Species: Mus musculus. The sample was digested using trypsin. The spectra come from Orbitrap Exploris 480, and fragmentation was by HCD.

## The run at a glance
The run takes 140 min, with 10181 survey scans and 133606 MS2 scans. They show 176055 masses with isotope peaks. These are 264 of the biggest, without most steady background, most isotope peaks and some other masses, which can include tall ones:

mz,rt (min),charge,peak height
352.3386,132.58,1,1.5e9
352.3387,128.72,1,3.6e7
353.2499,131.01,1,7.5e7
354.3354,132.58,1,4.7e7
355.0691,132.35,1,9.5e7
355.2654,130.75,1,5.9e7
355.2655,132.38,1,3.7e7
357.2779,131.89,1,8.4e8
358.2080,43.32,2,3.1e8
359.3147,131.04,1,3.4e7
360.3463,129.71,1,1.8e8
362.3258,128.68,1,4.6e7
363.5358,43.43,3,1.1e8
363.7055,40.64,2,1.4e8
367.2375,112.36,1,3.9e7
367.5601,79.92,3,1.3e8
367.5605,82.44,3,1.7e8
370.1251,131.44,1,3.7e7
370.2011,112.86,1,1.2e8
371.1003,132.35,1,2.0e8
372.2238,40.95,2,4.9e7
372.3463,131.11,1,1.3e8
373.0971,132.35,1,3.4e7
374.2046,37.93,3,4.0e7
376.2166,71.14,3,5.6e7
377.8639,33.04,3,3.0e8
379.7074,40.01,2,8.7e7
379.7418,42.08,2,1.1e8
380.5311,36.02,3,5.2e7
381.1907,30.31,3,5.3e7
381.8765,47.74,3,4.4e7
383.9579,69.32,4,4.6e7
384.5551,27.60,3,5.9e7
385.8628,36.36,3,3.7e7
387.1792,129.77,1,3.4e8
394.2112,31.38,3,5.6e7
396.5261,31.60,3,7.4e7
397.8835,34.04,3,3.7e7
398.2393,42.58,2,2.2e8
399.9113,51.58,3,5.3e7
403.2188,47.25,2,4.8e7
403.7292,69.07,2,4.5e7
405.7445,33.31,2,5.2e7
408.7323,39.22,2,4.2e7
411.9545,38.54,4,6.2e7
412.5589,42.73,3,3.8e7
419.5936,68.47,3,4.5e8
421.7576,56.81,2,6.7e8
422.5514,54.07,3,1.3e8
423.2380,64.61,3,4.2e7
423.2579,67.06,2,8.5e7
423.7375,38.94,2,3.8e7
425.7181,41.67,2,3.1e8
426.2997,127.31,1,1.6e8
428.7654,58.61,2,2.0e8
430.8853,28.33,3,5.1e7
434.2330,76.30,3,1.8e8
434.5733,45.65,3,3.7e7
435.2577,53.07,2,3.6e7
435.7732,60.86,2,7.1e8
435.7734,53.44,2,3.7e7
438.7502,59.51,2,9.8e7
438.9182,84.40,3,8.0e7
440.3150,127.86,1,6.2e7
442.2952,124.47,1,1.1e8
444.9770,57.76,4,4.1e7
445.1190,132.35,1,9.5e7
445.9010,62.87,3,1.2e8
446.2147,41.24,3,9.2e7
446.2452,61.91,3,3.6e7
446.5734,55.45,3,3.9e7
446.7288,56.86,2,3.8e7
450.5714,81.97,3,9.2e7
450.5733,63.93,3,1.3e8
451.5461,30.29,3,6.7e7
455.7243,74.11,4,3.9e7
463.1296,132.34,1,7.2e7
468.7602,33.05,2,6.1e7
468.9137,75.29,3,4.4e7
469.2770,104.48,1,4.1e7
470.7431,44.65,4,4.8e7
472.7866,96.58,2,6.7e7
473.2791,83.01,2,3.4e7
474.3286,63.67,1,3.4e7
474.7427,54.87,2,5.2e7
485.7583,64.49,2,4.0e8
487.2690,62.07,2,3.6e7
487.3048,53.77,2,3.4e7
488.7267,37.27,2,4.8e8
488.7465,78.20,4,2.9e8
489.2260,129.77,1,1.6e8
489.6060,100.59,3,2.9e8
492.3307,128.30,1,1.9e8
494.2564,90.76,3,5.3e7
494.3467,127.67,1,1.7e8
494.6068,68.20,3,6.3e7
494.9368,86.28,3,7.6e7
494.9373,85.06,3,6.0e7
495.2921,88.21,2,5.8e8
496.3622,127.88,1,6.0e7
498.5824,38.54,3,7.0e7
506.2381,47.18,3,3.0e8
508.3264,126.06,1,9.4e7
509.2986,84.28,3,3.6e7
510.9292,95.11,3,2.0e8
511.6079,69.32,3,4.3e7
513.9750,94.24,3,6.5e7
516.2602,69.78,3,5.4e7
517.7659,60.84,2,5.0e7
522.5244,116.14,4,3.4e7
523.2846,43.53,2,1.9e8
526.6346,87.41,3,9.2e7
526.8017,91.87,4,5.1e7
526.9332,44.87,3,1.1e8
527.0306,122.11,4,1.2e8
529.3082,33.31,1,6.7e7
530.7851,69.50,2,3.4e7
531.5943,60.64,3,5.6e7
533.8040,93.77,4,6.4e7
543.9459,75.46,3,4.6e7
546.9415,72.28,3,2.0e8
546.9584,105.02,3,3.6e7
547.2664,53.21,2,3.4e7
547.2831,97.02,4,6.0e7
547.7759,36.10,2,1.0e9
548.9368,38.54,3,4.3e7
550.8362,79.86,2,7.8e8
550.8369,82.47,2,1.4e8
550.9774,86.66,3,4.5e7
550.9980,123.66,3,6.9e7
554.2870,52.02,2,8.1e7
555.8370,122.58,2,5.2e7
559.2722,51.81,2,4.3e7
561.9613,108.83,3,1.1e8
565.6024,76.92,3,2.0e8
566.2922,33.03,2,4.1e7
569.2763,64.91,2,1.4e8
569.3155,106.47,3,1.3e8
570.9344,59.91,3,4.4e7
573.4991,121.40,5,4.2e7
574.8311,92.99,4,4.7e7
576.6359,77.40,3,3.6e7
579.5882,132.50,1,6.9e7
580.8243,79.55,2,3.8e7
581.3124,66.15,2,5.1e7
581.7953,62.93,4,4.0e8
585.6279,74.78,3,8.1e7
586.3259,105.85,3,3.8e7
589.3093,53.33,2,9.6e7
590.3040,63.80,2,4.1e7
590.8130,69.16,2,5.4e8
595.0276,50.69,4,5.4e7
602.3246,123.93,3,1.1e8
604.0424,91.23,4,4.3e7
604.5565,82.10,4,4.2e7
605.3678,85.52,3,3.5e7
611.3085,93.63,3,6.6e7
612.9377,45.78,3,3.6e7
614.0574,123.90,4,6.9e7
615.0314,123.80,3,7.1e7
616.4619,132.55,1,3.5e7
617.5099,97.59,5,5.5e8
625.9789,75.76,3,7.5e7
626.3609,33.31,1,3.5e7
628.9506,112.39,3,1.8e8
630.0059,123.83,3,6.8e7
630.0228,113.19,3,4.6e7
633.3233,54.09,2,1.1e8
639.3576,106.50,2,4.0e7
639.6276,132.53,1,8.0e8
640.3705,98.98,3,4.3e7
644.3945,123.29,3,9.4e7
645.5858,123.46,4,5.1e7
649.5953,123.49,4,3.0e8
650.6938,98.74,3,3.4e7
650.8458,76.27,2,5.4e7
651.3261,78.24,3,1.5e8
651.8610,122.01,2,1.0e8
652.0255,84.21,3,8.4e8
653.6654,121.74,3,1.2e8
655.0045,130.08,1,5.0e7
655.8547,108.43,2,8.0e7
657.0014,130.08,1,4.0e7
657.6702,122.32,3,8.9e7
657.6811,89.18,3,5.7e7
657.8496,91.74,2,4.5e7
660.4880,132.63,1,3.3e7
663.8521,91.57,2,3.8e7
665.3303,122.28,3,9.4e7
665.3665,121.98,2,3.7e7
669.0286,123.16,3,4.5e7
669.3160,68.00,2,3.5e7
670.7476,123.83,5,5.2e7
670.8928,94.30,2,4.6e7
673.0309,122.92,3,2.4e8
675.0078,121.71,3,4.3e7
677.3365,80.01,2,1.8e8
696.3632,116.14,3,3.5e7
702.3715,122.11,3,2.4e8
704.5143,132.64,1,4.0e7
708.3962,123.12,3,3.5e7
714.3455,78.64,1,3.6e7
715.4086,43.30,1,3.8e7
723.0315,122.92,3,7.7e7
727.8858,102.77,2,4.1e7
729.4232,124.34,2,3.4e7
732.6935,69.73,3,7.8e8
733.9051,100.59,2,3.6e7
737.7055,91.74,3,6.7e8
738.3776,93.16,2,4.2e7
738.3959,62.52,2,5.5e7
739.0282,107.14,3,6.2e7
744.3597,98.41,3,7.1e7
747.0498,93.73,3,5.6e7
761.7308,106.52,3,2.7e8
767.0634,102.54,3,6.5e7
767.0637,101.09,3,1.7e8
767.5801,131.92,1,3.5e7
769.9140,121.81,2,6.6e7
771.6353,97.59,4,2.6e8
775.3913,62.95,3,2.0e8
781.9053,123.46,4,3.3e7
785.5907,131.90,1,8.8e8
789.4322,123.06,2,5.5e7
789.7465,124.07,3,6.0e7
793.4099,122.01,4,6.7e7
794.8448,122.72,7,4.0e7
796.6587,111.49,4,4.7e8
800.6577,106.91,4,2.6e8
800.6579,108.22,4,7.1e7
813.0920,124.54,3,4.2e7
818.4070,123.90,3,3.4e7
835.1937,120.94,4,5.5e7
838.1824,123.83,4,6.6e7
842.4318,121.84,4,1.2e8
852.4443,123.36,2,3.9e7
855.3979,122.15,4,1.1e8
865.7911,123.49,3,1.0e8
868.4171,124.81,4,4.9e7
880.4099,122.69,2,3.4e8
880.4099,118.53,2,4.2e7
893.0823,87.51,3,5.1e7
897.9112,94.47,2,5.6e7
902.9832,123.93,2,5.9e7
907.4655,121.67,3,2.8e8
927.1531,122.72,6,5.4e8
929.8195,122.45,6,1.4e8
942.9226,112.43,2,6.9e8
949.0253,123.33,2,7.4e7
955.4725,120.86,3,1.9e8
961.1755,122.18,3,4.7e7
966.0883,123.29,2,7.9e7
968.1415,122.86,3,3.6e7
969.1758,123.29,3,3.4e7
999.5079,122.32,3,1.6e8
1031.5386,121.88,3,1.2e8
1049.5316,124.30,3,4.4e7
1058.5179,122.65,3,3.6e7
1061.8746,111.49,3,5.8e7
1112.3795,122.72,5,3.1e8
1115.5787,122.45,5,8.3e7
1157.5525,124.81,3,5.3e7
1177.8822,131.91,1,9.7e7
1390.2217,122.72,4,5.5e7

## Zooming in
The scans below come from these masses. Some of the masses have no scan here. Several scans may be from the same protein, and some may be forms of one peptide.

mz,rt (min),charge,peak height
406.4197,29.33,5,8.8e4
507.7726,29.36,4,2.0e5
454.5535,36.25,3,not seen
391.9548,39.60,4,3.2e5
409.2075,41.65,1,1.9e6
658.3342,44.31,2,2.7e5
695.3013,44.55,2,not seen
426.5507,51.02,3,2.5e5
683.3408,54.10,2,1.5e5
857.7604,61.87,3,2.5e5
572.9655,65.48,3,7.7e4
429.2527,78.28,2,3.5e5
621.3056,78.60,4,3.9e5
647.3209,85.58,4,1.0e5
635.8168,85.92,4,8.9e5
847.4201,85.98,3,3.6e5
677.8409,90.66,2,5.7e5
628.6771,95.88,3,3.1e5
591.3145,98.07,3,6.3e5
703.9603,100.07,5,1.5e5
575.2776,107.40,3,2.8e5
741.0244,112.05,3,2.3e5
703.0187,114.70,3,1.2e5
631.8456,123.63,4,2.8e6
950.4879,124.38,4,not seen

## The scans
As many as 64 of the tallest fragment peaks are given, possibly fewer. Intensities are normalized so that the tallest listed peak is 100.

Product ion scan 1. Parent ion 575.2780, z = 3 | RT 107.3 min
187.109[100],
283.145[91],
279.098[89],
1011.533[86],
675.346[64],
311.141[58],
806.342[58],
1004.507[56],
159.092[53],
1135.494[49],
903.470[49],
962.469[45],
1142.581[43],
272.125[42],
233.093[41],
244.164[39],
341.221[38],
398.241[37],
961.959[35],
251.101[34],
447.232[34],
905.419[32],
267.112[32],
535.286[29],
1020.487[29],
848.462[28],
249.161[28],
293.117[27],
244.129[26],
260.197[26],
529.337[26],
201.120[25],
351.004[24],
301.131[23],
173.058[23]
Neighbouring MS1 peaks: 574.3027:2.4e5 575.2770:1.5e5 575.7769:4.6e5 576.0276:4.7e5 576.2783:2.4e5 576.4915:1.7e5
Assignment: DGVYFMYEALHGPPK
Confidence in the match: 0.99
Fragment assignments:
187.109[100] [?],
283.145[91] [?],
279.098[89] [?],
1011.533[86] [y9],
675.346[64] [?],
311.141[58] [?],
806.342[58] [?],
1004.507[56] [?],
159.092[53] [?],
1135.494[49] [?],
903.470[49] [?],
962.469[45] [?],
1142.581[43] [y10],
272.125[42] [b3],
233.093[41] [?],
244.164[39] [y2],
341.221[38] [y3],
398.241[37] [y4],
961.959[35] [?],
251.101[34] [?],
447.232[34] [?],
905.419[32] [?],
267.112[32] [?],
535.286[29] [?],
1020.487[29] [?],
848.462[28] [y8],
249.161[28] [?],
293.117[27] [?],
244.129[26] [a3],
260.197[26] [?],
529.337[26] [?],
201.120[25] [?],
351.004[24] [?],
301.131[23] [?],
173.058[23] [b2]

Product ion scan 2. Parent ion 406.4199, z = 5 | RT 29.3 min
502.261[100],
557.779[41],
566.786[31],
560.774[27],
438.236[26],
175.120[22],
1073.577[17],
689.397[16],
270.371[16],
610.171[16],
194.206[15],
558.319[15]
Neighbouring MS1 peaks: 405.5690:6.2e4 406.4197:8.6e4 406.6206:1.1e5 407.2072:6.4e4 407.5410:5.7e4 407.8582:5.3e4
Assignment: IKPAATSQVEGAGEKEKER
Confidence in the match: 0.90
Fragment assignments:
502.261[100] [y9(2+)],
557.779[41] [y10-18(2+)],
566.786[31] [y10(2+)],
560.774[27] [?],
438.236[26] [y7(2+)],
175.120[22] [y1],
1073.577[17] [?],
689.397[16] [y5],
270.371[16] [?],
610.171[16] [?],
194.206[15] [?],
558.319[15] [?]

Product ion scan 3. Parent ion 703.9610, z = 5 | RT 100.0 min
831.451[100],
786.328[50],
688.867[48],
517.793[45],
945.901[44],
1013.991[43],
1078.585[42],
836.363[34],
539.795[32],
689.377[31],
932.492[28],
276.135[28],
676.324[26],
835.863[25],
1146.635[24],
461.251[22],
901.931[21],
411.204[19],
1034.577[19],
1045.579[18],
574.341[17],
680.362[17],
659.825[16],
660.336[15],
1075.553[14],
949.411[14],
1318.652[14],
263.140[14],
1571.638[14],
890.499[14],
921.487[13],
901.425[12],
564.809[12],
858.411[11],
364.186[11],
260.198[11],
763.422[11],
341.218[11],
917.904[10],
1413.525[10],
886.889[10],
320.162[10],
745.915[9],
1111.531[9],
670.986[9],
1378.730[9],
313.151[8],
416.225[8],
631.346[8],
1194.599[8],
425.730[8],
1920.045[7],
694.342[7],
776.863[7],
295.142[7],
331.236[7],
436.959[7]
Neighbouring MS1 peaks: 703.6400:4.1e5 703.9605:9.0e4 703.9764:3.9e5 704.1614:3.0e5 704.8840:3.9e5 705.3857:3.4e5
Assignment: KPGYHAPVALLNDIPQSTEQYDPFAEHRPPK
Confidence in the match: 0.90
Fragment assignments:
831.451[100] [?],
786.328[50] [?],
688.867[48] [b13(2+)],
517.793[45] [b10(2+)],
945.901[44] [?],
1013.991[43] [y17(2+)],
1078.585[42] [y9],
836.363[34] [?],
539.795[32] [y9(2+)],
689.377[31] [?],
932.492[28] [?],
276.135[28] [?],
676.324[26] [y17(3+)],
835.863[25] [?],
1146.635[24] [?],
461.251[22] [b9(2+)],
901.931[21] [y15(2+) iso1],
411.204[19] [?],
1034.577[19] [b10],
1045.579[18] [?],
574.341[17] [b11(2+)],
680.362[17] [b13-17(2+)],
659.825[16] [?],
660.336[15] [?],
1075.553[14] [?],
949.411[14] [?],
1318.652[14] [?],
263.140[14] [?],
1571.638[14] [?],
890.499[14] [?],
921.487[13] [b9],
901.425[12] [y15(2+)],
564.809[12] [?],
858.411[11] [?],
364.186[11] [?],
260.198[11] [?],
763.422[11] [y6],
341.218[11] [y3],
917.904[10] [?],
1413.525[10] [?],
886.889[10] [?],
320.162[10] [?],
745.915[9] [?],
1111.531[9] [?],
670.986[9] [?],
1378.730[9] [?],
313.151[8] [internal PQS],
416.225[8] [?],
631.346[8] [b12(2+)],
1194.599[8] [?],
425.730[8] [b8(2+)],
1920.045[7] [?],
694.342[7] [?],
776.863[7] [?],
295.142[7] [internal PQS-18],
331.236[7] [?],
436.959[7] [?]
Likely also present: VYTLTPFLANNR (2+), giving 263.140 is b2, 364.186 is b3, 831.451 is y7, 932.492 is y8, 1045.579 is y9

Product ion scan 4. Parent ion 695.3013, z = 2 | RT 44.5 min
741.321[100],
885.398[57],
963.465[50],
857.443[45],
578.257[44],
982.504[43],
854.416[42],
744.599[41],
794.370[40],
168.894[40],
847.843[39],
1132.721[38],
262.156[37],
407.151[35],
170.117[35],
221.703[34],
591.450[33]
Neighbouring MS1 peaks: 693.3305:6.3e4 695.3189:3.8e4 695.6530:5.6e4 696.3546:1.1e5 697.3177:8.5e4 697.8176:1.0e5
Assignment: YDQEIYGGSDSR
Confidence in the match: 0.90
Fragment assignments:
741.321[100] [y7],
885.398[57] [?],
963.465[50] [?],
857.443[45] [?],
578.257[44] [y6],
982.504[43] [?],
854.416[42] [y8],
744.599[41] [?],
794.370[40] [?],
168.894[40] [?],
847.843[39] [?],
1132.721[38] [?],
262.156[37] [y2],
407.151[35] [b3],
170.117[35] [?],
221.703[34] [?],
591.450[33] [?]

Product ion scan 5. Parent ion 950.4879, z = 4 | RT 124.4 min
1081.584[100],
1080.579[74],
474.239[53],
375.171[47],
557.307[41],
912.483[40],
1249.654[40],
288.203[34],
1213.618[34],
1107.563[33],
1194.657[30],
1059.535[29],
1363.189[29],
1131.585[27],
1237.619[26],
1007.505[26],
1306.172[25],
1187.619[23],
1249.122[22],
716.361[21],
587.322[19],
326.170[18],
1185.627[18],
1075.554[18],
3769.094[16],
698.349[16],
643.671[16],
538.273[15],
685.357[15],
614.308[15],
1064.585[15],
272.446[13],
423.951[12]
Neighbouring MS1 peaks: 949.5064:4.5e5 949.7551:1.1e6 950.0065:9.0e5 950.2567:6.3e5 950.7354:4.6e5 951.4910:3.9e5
Assignment: NIM(ox)VIPDLYLNAGGVTVSYFEWLKNLNHVSYGR
Confidence in the match: 0.90
Fragment assignments:
1081.584[100] [?],
1080.579[74] [?],
474.239[53] [b4],
375.171[47] [b3],
557.307[41] [internal EWLK],
912.483[40] [b8],
1249.654[40] [?],
288.203[34] [?],
1213.618[34] [y21(2+)],
1107.563[33] [?],
1194.657[30] [?],
1059.535[29] [y9],
1363.189[29] [?],
1131.585[27] [?],
1237.619[26] [?],
1007.505[26] [?],
1306.172[25] [y23(2+)],
1187.619[23] [y10],
1249.122[22] [y22(2+)],
716.361[21] [internal PDLYLN],
587.322[19] [b5],
326.170[18] [internal IPD],
1185.627[18] [?],
1075.554[18] [b9],
3769.094[16] [?],
698.349[16] [?],
643.671[16] [?],
538.273[15] [?],
685.357[15] [?],
614.308[15] [?],
1064.585[15] [?],
272.446[13] [?],
423.951[12] [?]

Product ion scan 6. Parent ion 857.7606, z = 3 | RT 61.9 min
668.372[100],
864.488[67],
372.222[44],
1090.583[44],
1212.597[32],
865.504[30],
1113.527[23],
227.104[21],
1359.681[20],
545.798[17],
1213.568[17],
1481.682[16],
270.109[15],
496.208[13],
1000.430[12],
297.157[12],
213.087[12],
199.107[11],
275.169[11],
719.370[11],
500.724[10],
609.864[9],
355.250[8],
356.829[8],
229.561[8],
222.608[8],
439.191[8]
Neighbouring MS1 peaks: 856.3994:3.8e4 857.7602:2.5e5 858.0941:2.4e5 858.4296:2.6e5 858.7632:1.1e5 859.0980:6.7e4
Assignment: AGKEQGGNEELVGPDPEPVPAQPQK
Confidence in the match: 0.90
Fragment assignments:
668.372[100] [y6],
864.488[67] [y8],
372.222[44] [y3],
1090.583[44] [y10],
1212.597[32] [b12],
865.504[30] [?],
1113.527[23] [b11],
227.104[21] [internal PE],
1359.681[20] [y13],
545.798[17] [y10(2+)],
1213.568[17] [?],
1481.682[16] [b15],
270.109[15] [internal GPD],
496.208[13] [?],
1000.430[12] [b10],
297.157[12] [internal PAQ],
213.087[12] [internal PD],
199.107[11] [internal PE-28],
275.169[11] [y2],
719.370[11] [?],
500.724[10] [b10(2+)],
609.864[9] [?],
355.250[8] [?],
356.829[8] [?],
229.561[8] [?],
222.608[8] [?],
439.191[8] [?]

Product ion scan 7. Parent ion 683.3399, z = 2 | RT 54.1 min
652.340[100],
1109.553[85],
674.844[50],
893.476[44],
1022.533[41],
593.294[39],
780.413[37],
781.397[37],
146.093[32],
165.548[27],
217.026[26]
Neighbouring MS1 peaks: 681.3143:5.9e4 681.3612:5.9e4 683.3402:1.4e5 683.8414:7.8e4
Assignment: QQSELQSQVRY
Confidence in the match: 0.99
Fragment assignments:
652.340[100] [y5],
1109.553[85] [y9],
674.844[50] [?],
893.476[44] [y7],
1022.533[41] [y8],
593.294[39] [?],
780.413[37] [y6],
781.397[37] [?],
146.093[32] [?],
165.548[27] [?],
217.026[26] [?]

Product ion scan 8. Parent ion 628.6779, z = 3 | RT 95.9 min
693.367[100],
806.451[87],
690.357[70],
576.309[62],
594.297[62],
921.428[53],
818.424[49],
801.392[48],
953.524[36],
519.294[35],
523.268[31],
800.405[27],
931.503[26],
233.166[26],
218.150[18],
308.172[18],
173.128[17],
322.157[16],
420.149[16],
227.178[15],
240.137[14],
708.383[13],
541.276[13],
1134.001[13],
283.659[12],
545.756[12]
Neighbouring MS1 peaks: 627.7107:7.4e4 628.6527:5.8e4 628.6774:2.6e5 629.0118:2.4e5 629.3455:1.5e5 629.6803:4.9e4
Assignment: AVHNTAVLFLQNGPGFAK
Confidence in the match: 0.99
Fragment assignments:
693.367[100] [b7],
806.451[87] [b8],
690.357[70] [y7],
576.309[62] [y6],
594.297[62] [b6],
921.428[53] [?],
818.424[49] [y8],
801.392[48] [y8-17],
953.524[36] [b9],
519.294[35] [y5],
523.268[31] [b5],
800.405[27] [?],
931.503[26] [y9],
233.166[26] [?],
218.150[18] [y2],
308.172[18] [b3],
173.128[17] [?],
322.157[16] [?],
420.149[16] [?],
227.178[15] [?],
240.137[14] [?],
708.383[13] [?],
541.276[13] [?],
1134.001[13] [?],
283.659[12] [?],
545.756[12] [?]

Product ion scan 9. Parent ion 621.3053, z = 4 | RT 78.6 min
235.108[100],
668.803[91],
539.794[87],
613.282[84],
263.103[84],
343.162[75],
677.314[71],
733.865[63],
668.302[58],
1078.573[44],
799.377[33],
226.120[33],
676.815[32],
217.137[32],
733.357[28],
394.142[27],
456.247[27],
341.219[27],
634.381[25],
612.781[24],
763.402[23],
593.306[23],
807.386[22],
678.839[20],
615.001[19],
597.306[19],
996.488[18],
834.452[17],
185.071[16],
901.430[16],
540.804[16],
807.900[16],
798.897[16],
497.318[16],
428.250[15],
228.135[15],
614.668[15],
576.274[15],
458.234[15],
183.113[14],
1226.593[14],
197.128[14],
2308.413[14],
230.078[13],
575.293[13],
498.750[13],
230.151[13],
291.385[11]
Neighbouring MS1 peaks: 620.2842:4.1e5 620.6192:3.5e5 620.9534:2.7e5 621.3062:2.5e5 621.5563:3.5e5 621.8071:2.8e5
Against scan 3, the neutral mass is about 1033.58 Da lighter. Recurring here: that scan's y3, y9, y9(2+) and y15(2+).
Assignment: LNDIPQSTEQYDPFAEHRPPK
Confidence in the match: 0.99
Fragment assignments:
235.108[100] [?],
668.803[91] [?],
539.794[87] [y9(2+)],
613.282[84] [?],
263.103[84] [?],
343.162[75] [b3],
677.314[71] [?],
733.865[63] [y12-18(2+)],
668.302[58] [?],
1078.573[44] [y9],
799.377[33] [?],
226.120[33] [?],
676.815[32] [?],
217.137[32] [?],
733.357[28] [?],
394.142[27] [?],
456.247[27] [b4],
341.219[27] [y3],
634.381[25] [y5],
612.781[24] [?],
763.402[23] [?],
593.306[23] [?],
807.386[22] [y13(2+)],
678.839[20] [y11(2+)],
615.001[19] [?],
597.306[19] [y10(2+)],
996.488[18] [?],
834.452[17] [y7],
185.071[16] [?],
901.430[16] [y15(2+)],
540.804[16] [?],
807.900[16] [?],
798.897[16] [?],
497.318[16] [y4],
428.250[15] [a4],
228.135[15] [b2],
614.668[15] [?],
576.274[15] [?],
458.234[15] [?],
183.113[14] [?],
1226.593[14] [?],
197.128[14] [?],
2308.413[14] [?],
230.078[13] [?],
575.293[13] [?],
498.750[13] [?],
230.151[13] [?],
291.385[11] [?]

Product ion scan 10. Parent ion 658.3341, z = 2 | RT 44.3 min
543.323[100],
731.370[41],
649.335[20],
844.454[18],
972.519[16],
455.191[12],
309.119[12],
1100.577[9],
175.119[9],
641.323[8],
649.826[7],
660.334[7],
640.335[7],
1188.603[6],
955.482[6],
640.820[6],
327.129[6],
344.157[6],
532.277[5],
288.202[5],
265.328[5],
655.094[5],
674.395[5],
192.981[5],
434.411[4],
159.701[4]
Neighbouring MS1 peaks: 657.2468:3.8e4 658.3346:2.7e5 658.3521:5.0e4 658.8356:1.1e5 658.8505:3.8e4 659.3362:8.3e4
Assignment: QSQQIAQDELR
Confidence in the match: 0.99
Fragment assignments:
543.323[100] [?],
731.370[41] [y6],
649.335[20] [precursor-18(2+)],
844.454[18] [y7],
972.519[16] [y8],
455.191[12] [b4-17],
309.119[12] [?],
1100.577[9] [y9],
175.119[9] [y1],
641.323[8] [?],
649.826[7] [precursor-17(2+)],
660.334[7] [y5],
640.335[7] [?],
1188.603[6] [?],
955.482[6] [y8-17],
640.820[6] [?],
327.129[6] [b3-17],
344.157[6] [b3],
532.277[5] [y4],
288.202[5] [y2],
265.328[5] [?],
655.094[5] [?],
674.395[5] [?],
192.981[5] [?],
434.411[4] [?],
159.701[4] [?]

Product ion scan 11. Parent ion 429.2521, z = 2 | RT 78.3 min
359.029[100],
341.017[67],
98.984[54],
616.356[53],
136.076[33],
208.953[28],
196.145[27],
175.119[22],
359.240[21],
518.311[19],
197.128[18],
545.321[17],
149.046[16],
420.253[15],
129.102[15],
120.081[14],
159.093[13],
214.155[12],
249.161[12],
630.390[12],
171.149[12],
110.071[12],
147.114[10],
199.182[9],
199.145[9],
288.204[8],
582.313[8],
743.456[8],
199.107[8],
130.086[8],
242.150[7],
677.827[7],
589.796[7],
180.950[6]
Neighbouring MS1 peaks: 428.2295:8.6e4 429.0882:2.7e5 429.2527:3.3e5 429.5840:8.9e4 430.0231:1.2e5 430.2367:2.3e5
Assignment: QIAWALR
Confidence in the match: 0.90
Fragment assignments:
359.029[100] [?],
341.017[67] [?],
98.984[54] [?],
616.356[53] [y5],
136.076[33] [?],
208.953[28] [?],
196.145[27] [?],
175.119[22] [y1],
359.240[21] [y3],
518.311[19] [?],
197.128[18] [?],
545.321[17] [y4],
149.046[16] [?],
420.253[15] [precursor-18(2+)],
129.102[15] [?],
120.081[14] [?],
159.093[13] [W immonium],
214.155[12] [a2],
249.161[12] [?],
630.390[12] [?],
171.149[12] [?],
110.071[12] [?],
147.114[10] [?],
199.182[9] [?],
199.145[9] [?],
288.204[8] [y2],
582.313[8] [?],
743.456[8] [?],
199.107[8] [?],
130.086[8] [?],
242.150[7] [b2],
677.827[7] [?],
589.796[7] [?],
180.950[6] [?]

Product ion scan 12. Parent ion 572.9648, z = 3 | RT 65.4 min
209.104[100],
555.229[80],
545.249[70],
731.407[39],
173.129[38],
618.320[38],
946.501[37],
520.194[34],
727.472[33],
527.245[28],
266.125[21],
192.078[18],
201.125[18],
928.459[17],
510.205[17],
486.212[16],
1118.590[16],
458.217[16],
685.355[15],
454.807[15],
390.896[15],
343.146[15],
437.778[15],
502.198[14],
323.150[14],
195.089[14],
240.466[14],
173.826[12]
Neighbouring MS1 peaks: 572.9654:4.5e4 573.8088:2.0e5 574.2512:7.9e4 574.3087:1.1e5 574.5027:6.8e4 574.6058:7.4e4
Assignment: not identified

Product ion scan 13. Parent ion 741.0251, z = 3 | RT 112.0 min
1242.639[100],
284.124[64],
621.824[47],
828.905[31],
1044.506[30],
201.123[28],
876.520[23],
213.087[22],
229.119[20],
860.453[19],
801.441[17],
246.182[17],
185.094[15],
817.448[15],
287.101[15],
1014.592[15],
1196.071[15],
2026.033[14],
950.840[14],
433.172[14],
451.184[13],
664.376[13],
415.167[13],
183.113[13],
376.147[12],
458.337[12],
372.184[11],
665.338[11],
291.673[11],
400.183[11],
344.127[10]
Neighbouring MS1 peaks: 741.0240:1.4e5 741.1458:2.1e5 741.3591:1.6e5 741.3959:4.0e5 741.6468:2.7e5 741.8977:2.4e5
Assignment: ETYGLPDAMPASWHNLVYR via the M+1 peak
Confidence in the match: 0.90
Fragment assignments:
1242.639[100] [y10],
284.124[64] [internal PDA],
621.824[47] [y10(2+)],
828.905[31] [y14(2+)],
1044.506[30] [?],
201.123[28] [?],
876.520[23] [?],
213.087[22] [b2-18],
229.119[20] [?],
860.453[19] [?],
801.441[17] [y6],
246.182[17] [?],
185.094[15] [?],
817.448[15] [?],
287.101[15] [?],
1014.592[15] [?],
1196.071[15] [?],
2026.033[14] [?],
950.840[14] [?],
433.172[14] [b4-18],
451.184[13] [b4],
664.376[13] [y5],
415.167[13] [internal PDAM],
183.113[13] [?],
376.147[12] [b3-18],
458.337[12] [?],
372.184[11] [?],
665.338[11] [?],
291.673[11] [?],
400.183[11] [?],
344.127[10] [?]

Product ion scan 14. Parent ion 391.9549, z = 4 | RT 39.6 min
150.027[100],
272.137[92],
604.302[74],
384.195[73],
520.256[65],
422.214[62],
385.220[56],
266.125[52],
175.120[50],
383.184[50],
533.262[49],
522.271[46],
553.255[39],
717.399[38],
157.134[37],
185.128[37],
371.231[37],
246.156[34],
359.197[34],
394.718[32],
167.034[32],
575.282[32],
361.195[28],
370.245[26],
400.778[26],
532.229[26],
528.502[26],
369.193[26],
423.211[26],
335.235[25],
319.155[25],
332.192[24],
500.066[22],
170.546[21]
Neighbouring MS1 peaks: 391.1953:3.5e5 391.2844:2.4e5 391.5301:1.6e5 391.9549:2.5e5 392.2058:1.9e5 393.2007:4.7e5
Assignment: RDLHDQFQHQLK
Confidence in the match: 0.45
Not ruled out: none of these [0.55]
Fragment assignments:
150.027[100] [?],
272.137[92] [b2],
604.302[74] [?],
384.195[73] [?],
520.256[65] [?],
422.214[62] [?],
385.220[56] [b3],
266.125[52] [?],
175.120[50] [?],
383.184[50] [b6(2+)],
533.262[49] [?],
522.271[46] [b4],
553.255[39] [?],
717.399[38] [?],
157.134[37] [?],
185.128[37] [?],
371.231[37] [y3-17],
246.156[34] [?],
359.197[34] [?],
394.718[32] [?],
167.034[32] [?],
575.282[32] [?],
361.195[28] [?],
370.245[26] [y3-18],
400.778[26] [?],
532.229[26] [?],
528.502[26] [?],
369.193[26] [?],
423.211[26] [?],
335.235[25] [?],
319.155[25] [b5(2+)],
332.192[24] [?],
500.066[22] [?],
170.546[21] [?]

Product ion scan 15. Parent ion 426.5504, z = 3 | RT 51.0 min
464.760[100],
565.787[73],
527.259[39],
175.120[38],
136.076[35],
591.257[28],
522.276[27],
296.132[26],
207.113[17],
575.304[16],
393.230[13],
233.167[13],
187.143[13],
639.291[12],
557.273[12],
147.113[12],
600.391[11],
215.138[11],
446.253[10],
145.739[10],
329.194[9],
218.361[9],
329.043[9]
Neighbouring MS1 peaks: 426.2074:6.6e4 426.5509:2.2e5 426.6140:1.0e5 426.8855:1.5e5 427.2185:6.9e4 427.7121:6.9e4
Assignment: FSDLREHFAR
Confidence in the match: 0.99
Fragment assignments:
464.760[100] [y7(2+)],
565.787[73] [y9(2+)],
527.259[39] [?],
175.120[38] [y1],
136.076[35] [?],
591.257[28] [?],
522.276[27] [y8(2+)],
296.132[26] [?],
207.113[17] [a2],
575.304[16] [?],
393.230[13] [y3],
233.167[13] [?],
187.143[13] [?],
639.291[12] [?],
557.273[12] [y9-17(2+)],
147.113[12] [?],
600.391[11] [?],
215.138[11] [?],
446.253[10] [?],
145.739[10] [?],
329.194[9] [?],
218.361[9] [?],
329.043[9] [?]

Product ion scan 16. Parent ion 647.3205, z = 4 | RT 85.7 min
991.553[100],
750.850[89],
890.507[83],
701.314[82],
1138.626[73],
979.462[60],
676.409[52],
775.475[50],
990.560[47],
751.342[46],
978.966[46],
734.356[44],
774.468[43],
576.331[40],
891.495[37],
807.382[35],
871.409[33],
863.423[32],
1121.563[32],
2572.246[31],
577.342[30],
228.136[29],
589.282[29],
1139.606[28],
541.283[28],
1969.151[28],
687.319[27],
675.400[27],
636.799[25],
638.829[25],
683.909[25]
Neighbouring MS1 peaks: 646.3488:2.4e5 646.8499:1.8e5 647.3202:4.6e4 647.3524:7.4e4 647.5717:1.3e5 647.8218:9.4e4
Assignment: VQTSTLSQQLVEMEAERDHAASR
Confidence in the match: 0.90
Fragment assignments:
991.553[100] [?],
750.850[89] [y13(2+)],
890.507[83] [?],
701.314[82] [y12(2+)],
1138.626[73] [?],
979.462[60] [y17(2+) iso1],
676.409[52] [?],
775.475[50] [?],
990.560[47] [?],
751.342[46] [?],
978.966[46] [y17(2+)],
734.356[44] [?],
774.468[43] [?],
576.331[40] [?],
891.495[37] [?],
807.382[35] [y14(2+)],
871.409[33] [y15(2+)],
863.423[32] [?],
1121.563[32] [?],
2572.246[31] [?],
577.342[30] [?],
228.136[29] [b2],
589.282[29] [?],
1139.606[28] [?],
541.283[28] [y5],
1969.151[28] [?],
687.319[27] [?],
675.400[27] [?],
636.799[25] [y11(2+)],
638.829[25] [?],
683.909[25] [?]

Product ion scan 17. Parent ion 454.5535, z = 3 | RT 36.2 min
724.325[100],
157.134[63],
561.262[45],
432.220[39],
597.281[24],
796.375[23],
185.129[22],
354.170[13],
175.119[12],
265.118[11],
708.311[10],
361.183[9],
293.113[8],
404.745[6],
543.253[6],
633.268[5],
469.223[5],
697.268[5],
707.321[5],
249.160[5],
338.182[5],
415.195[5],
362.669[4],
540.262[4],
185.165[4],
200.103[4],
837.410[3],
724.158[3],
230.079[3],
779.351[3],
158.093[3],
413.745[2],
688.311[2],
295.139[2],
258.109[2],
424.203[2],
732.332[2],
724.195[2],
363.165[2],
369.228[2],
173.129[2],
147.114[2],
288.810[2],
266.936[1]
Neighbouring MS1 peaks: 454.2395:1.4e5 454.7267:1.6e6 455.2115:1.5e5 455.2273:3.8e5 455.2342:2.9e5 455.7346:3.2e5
Assignment: (pyro)-QQELRYEQER
Confidence in the match: 0.75
Not ruled out: (pyro)-QQERLYEQER [0.15]
The order of two neighbouring residues is in doubt.
Fragment assignments, assuming the first:
724.325[100] [y5],
157.134[63] [?],
561.262[45] [y4],
432.220[39] [y3],
597.281[24] [?],
796.375[23] [?],
185.129[22] [?],
354.170[13] [?],
175.119[12] [y1],
265.118[11] [internal YE-28],
708.311[10] [?],
361.183[9] [?],
293.113[8] [internal YE],
404.745[6] [?],
543.253[6] [y4-18],
633.268[5] [?],
469.223[5] [?],
697.268[5] [?],
707.321[5] [?],
249.160[5] [?],
338.182[5] [?],
415.195[5] [y3-17],
362.669[4] [y5(2+)],
540.262[4] [?],
185.165[4] [?],
200.103[4] [?],
837.410[3] [?],
724.158[3] [?],
230.079[3] [?],
779.351[3] [?],
158.093[3] [y1-17],
413.745[2] [?],
688.311[2] [?],
295.139[2] [?],
258.109[2] [internal QE],
424.203[2] [?],
732.332[2] [?],
724.195[2] [?],
363.165[2] [?],
369.228[2] [?],
173.129[2] [?],
147.114[2] [?],
288.810[2] [?],
266.936[1] [?]
Likely also present: IAQGAMYR (2+), giving 185.129 is b2, 338.182 is y2, 469.223 is y3, 540.262 is y4, 597.281 is y5, 796.375 is y7

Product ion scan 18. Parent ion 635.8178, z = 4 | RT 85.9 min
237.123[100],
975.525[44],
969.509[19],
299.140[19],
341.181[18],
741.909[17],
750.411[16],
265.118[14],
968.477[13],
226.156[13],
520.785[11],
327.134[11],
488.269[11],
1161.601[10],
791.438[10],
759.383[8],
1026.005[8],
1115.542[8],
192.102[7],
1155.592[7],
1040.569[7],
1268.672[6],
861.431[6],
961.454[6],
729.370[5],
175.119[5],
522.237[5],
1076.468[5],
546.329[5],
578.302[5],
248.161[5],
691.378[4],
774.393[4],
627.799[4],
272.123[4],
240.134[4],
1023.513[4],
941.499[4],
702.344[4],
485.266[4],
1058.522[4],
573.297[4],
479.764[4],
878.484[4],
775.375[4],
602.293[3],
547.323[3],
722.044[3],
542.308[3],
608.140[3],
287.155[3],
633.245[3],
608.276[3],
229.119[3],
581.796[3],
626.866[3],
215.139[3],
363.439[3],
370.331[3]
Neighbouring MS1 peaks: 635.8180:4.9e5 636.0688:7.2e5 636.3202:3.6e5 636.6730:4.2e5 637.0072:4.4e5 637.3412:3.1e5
Assignment: TYPKDPYQEEKWPQGFGQLTK
Confidence in the match: 0.99
Fragment assignments:
237.123[100] [a2],
975.525[44] [y9],
969.509[19] [?],
299.140[19] [?],
341.181[18] [internal PKD],
741.909[17] [?],
750.411[16] [y7],
265.118[14] [b2],
968.477[13] [y16(2+)],
226.156[13] [internal PK],
520.785[11] [?],
327.134[11] [?],
488.269[11] [y9(2+)],
1161.601[10] [y10],
791.438[10] [?],
759.383[8] [y19(3+)],
1026.005[8] [y17(2+)],
1115.542[8] [?],
192.102[7] [?],
1155.592[7] [?],
1040.569[7] [?],
1268.672[6] [?],
861.431[6] [y8-17],
961.454[6] [?],
729.370[5] [?],
175.119[5] [?],
522.237[5] [?],
1076.468[5] [?],
546.329[5] [y5],
578.302[5] [?],
248.161[5] [y2],
691.378[4] [?],
774.393[4] [y13(2+)],
627.799[4] [?],
272.123[4] [?],
240.134[4] [?],
1023.513[4] [?],
941.499[4] [?],
702.344[4] [b6],
485.266[4] [?],
1058.522[4] [?],
573.297[4] [?],
479.764[4] [?],
878.484[4] [y8],
775.375[4] [?],
602.293[3] [?],
547.323[3] [?],
722.044[3] [?],
542.308[3] [?],
608.140[3] [?],
287.155[3] [?],
633.245[3] [?],
608.276[3] [?],
229.119[3] [?],
581.796[3] [?],
626.866[3] [?],
215.139[3] [internal LT],
363.439[3] [?],
370.331[3] [?]

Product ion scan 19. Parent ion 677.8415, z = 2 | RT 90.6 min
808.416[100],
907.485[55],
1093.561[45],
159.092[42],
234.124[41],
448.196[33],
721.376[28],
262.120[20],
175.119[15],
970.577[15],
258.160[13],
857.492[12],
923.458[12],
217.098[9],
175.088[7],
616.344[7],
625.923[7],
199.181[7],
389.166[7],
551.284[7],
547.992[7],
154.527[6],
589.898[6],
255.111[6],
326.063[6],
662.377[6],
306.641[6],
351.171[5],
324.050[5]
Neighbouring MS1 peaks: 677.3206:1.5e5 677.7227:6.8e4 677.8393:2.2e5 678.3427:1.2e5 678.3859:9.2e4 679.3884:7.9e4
Assignment: NFWVSGLSSTTR
Confidence in the match: 0.99
Fragment assignments:
808.416[100] [y8],
907.485[55] [y9],
1093.561[45] [y10],
159.092[42] [W immonium],
234.124[41] [a2],
448.196[33] [b3],
721.376[28] [y7],
262.120[20] [b2],
175.119[15] [y1],
970.577[15] [?],
258.160[13] [y2-18],
857.492[12] [?],
923.458[12] [?],
217.098[9] [?],
175.088[7] [?],
616.344[7] [?],
625.923[7] [?],
199.181[7] [?],
389.166[7] [?],
551.284[7] [y5],
547.992[7] [?],
154.527[6] [?],
589.898[6] [?],
255.111[6] [?],
326.063[6] [?],
662.377[6] [?],
306.641[6] [?],
351.171[5] [?],
324.050[5] [?]

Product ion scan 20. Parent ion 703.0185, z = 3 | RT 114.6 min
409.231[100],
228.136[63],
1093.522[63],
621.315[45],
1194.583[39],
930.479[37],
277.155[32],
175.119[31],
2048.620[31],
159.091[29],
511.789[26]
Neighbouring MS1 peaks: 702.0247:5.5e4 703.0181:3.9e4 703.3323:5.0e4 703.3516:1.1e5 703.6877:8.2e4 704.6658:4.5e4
Assignment: GVAYVYLFTPNNFPDPHR
Confidence in the match: 0.90
Fragment assignments:
409.231[100] [y3],
228.136[63] [b3],
1093.522[63] [y9],
621.315[45] [y5],
1194.583[39] [y10],
930.479[37] [?],
277.155[32] [internal YL],
175.119[31] [y1],
2048.620[31] [?],
159.091[29] [?],
511.789[26] [?]

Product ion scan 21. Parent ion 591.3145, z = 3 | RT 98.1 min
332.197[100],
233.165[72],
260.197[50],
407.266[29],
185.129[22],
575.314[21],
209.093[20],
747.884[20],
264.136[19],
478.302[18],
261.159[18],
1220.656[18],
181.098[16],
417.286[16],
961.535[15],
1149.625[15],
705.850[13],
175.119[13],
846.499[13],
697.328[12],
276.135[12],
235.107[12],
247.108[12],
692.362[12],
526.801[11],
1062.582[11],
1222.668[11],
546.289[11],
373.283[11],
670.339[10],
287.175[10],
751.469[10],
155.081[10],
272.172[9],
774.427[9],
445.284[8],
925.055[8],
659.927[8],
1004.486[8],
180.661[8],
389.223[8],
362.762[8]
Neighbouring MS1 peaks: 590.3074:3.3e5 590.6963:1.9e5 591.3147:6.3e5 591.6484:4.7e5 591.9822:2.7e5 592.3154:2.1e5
Assignment: LFQYASTDMDKVLLK
Confidence in the match: 0.99
Fragment assignments:
332.197[100] [?],
233.165[72] [a2],
260.197[50] [y2],
407.266[29] [?],
185.129[22] [?],
575.314[21] [y10(2+)],
209.093[20] [?],
747.884[20] [y13-17(2+)],
264.136[19] [?],
478.302[18] [?],
261.159[18] [b2],
1220.656[18] [y11],
181.098[16] [?],
417.286[16] [?],
961.535[15] [y8],
1149.625[15] [y10],
705.850[13] [?],
175.119[13] [?],
846.499[13] [y7],
697.328[12] [?],
276.135[12] [?],
235.107[12] [?],
247.108[12] [?],
692.362[12] [y12(2+)],
526.801[11] [?],
1062.582[11] [y9],
1222.668[11] [?],
546.289[11] [?],
373.283[11] [y3],
670.339[10] [?],
287.175[10] [?],
751.469[10] [?],
155.081[10] [?],
272.172[9] [?],
774.427[9] [?],
445.284[8] [?],
925.055[8] [?],
659.927[8] [?],
1004.486[8] [?],
180.661[8] [?],
389.223[8] [b3],
362.762[8] [?]

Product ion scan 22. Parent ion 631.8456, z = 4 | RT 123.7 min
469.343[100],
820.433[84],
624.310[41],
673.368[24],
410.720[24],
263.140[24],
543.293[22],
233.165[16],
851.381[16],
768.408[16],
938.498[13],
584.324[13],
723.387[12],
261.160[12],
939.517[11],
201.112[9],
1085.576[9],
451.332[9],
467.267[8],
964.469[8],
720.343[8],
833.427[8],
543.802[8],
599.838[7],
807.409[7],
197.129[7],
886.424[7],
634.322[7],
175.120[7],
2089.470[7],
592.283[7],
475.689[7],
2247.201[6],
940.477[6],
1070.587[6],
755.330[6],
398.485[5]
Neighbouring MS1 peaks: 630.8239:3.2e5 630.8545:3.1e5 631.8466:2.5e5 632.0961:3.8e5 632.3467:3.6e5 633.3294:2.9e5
Assignment: LSQLKDFSFLFLFGIHEQVQK
Confidence in the match: 0.90
Fragment assignments:
469.343[100] [?],
820.433[84] [?],
624.310[41] [?],
673.368[24] [y11(2+)],
410.720[24] [?],
263.140[24] [?],
543.293[22] [y9(2+)],
233.165[16] [?],
851.381[16] [?],
768.408[16] [y6],
938.498[13] [y8],
584.324[13] [?],
723.387[12] [?],
261.160[12] [?],
939.517[11] [?],
201.112[9] [?],
1085.576[9] [y9],
451.332[9] [?],
467.267[8] [?],
964.469[8] [?],
720.343[8] [?],
833.427[8] [?],
543.802[8] [?],
599.838[7] [y10(2+)],
807.409[7] [?],
197.129[7] [?],
886.424[7] [?],
634.322[7] [?],
175.120[7] [?],
2089.470[7] [?],
592.283[7] [?],
475.689[7] [?],
2247.201[6] [?],
940.477[6] [?],
1070.587[6] [?],
755.330[6] [?],
398.485[5] [?]

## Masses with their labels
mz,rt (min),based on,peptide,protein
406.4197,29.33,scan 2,IKPAATSQVEGAGEKEKER,Znf512
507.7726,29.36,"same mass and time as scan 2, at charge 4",IKPAATSQVEGAGEKEKER,Znf512
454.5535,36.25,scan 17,(pyro)-QQELRYEQER (uncertain),"Safb, if the peptide is right"
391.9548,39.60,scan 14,RDLHDQFQHQLK (only a guess),"Vps11, if the peptide is right"
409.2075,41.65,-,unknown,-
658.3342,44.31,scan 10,QSQQIAQDELR,Vps11
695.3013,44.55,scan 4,YDQEIYGGSDSR,Sf3b1
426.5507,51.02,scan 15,FSDLREHFAR,Exoc1
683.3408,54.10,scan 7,QQSELQSQVRY,Lasp1
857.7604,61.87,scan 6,AGKEQGGNEELVGPDPEPVPAQPQK,Znf512
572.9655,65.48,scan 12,unknown,-
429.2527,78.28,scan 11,QIAWALR,Exoc1
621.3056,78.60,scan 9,LNDIPQSTEQYDPFAEHRPPK,Sf3b1
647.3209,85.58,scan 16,VQTSTLSQQLVEMEAERDHAASR,Crocc
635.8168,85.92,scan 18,TYPKDPYQEEKWPQGFGQLTK,Acp2
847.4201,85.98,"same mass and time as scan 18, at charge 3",TYPKDPYQEEKWPQGFGQLTK,Acp2
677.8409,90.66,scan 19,NFWVSGLSSTTR,Safb
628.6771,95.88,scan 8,AVHNTAVLFLQNGPGFAK,Pcif1
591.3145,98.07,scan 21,LFQYASTDMDKVLLK,Mef2a (or a close relative)
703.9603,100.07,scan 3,KPGYHAPVALLNDIPQSTEQYDPFAEHRPPK,Sf3b1
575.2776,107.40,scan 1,DGVYFMYEALHGPPK,Adss1
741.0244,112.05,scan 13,ETYGLPDAMPASWHNLVYR via the M+1 peak,Smpd1
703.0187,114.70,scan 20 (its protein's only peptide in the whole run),GVAYVYLFTPNNFPDPHR,Tdrd7 (rests on one peptide)
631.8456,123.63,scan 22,LSQLKDFSFLFLFGIHEQVQK,Acp2
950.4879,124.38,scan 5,NIM(ox)VIPDLYLNAGGVTVSYFEWLKNLNHVSYGR,Glud1

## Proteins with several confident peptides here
- Scans 2 and 6: 2 peptides of Zinc finger protein 512 (Znf512, Q69Z99). These scans cover residues 83-101 and 525-549 of its 562 residues.
- Scans 3, 4 and 9: 3 peptides of Splicing factor 3B subunit 1 (Sf3b1, Q99NB9). These scans cover residues 39-50 and 81-111 of its 1304 residues.
- Scans 11 and 15: 2 peptides of Exocyst complex component 1 (Exoc1, Q8R3S6). These scans cover residues 67-73 and 336-345 of its 894 residues.
- Scans 18 and 22: 2 peptides of Lysosomal acid phosphatase (Acp2, P24638). These scans cover residues 50-70 and 232-252 of its 423 residues.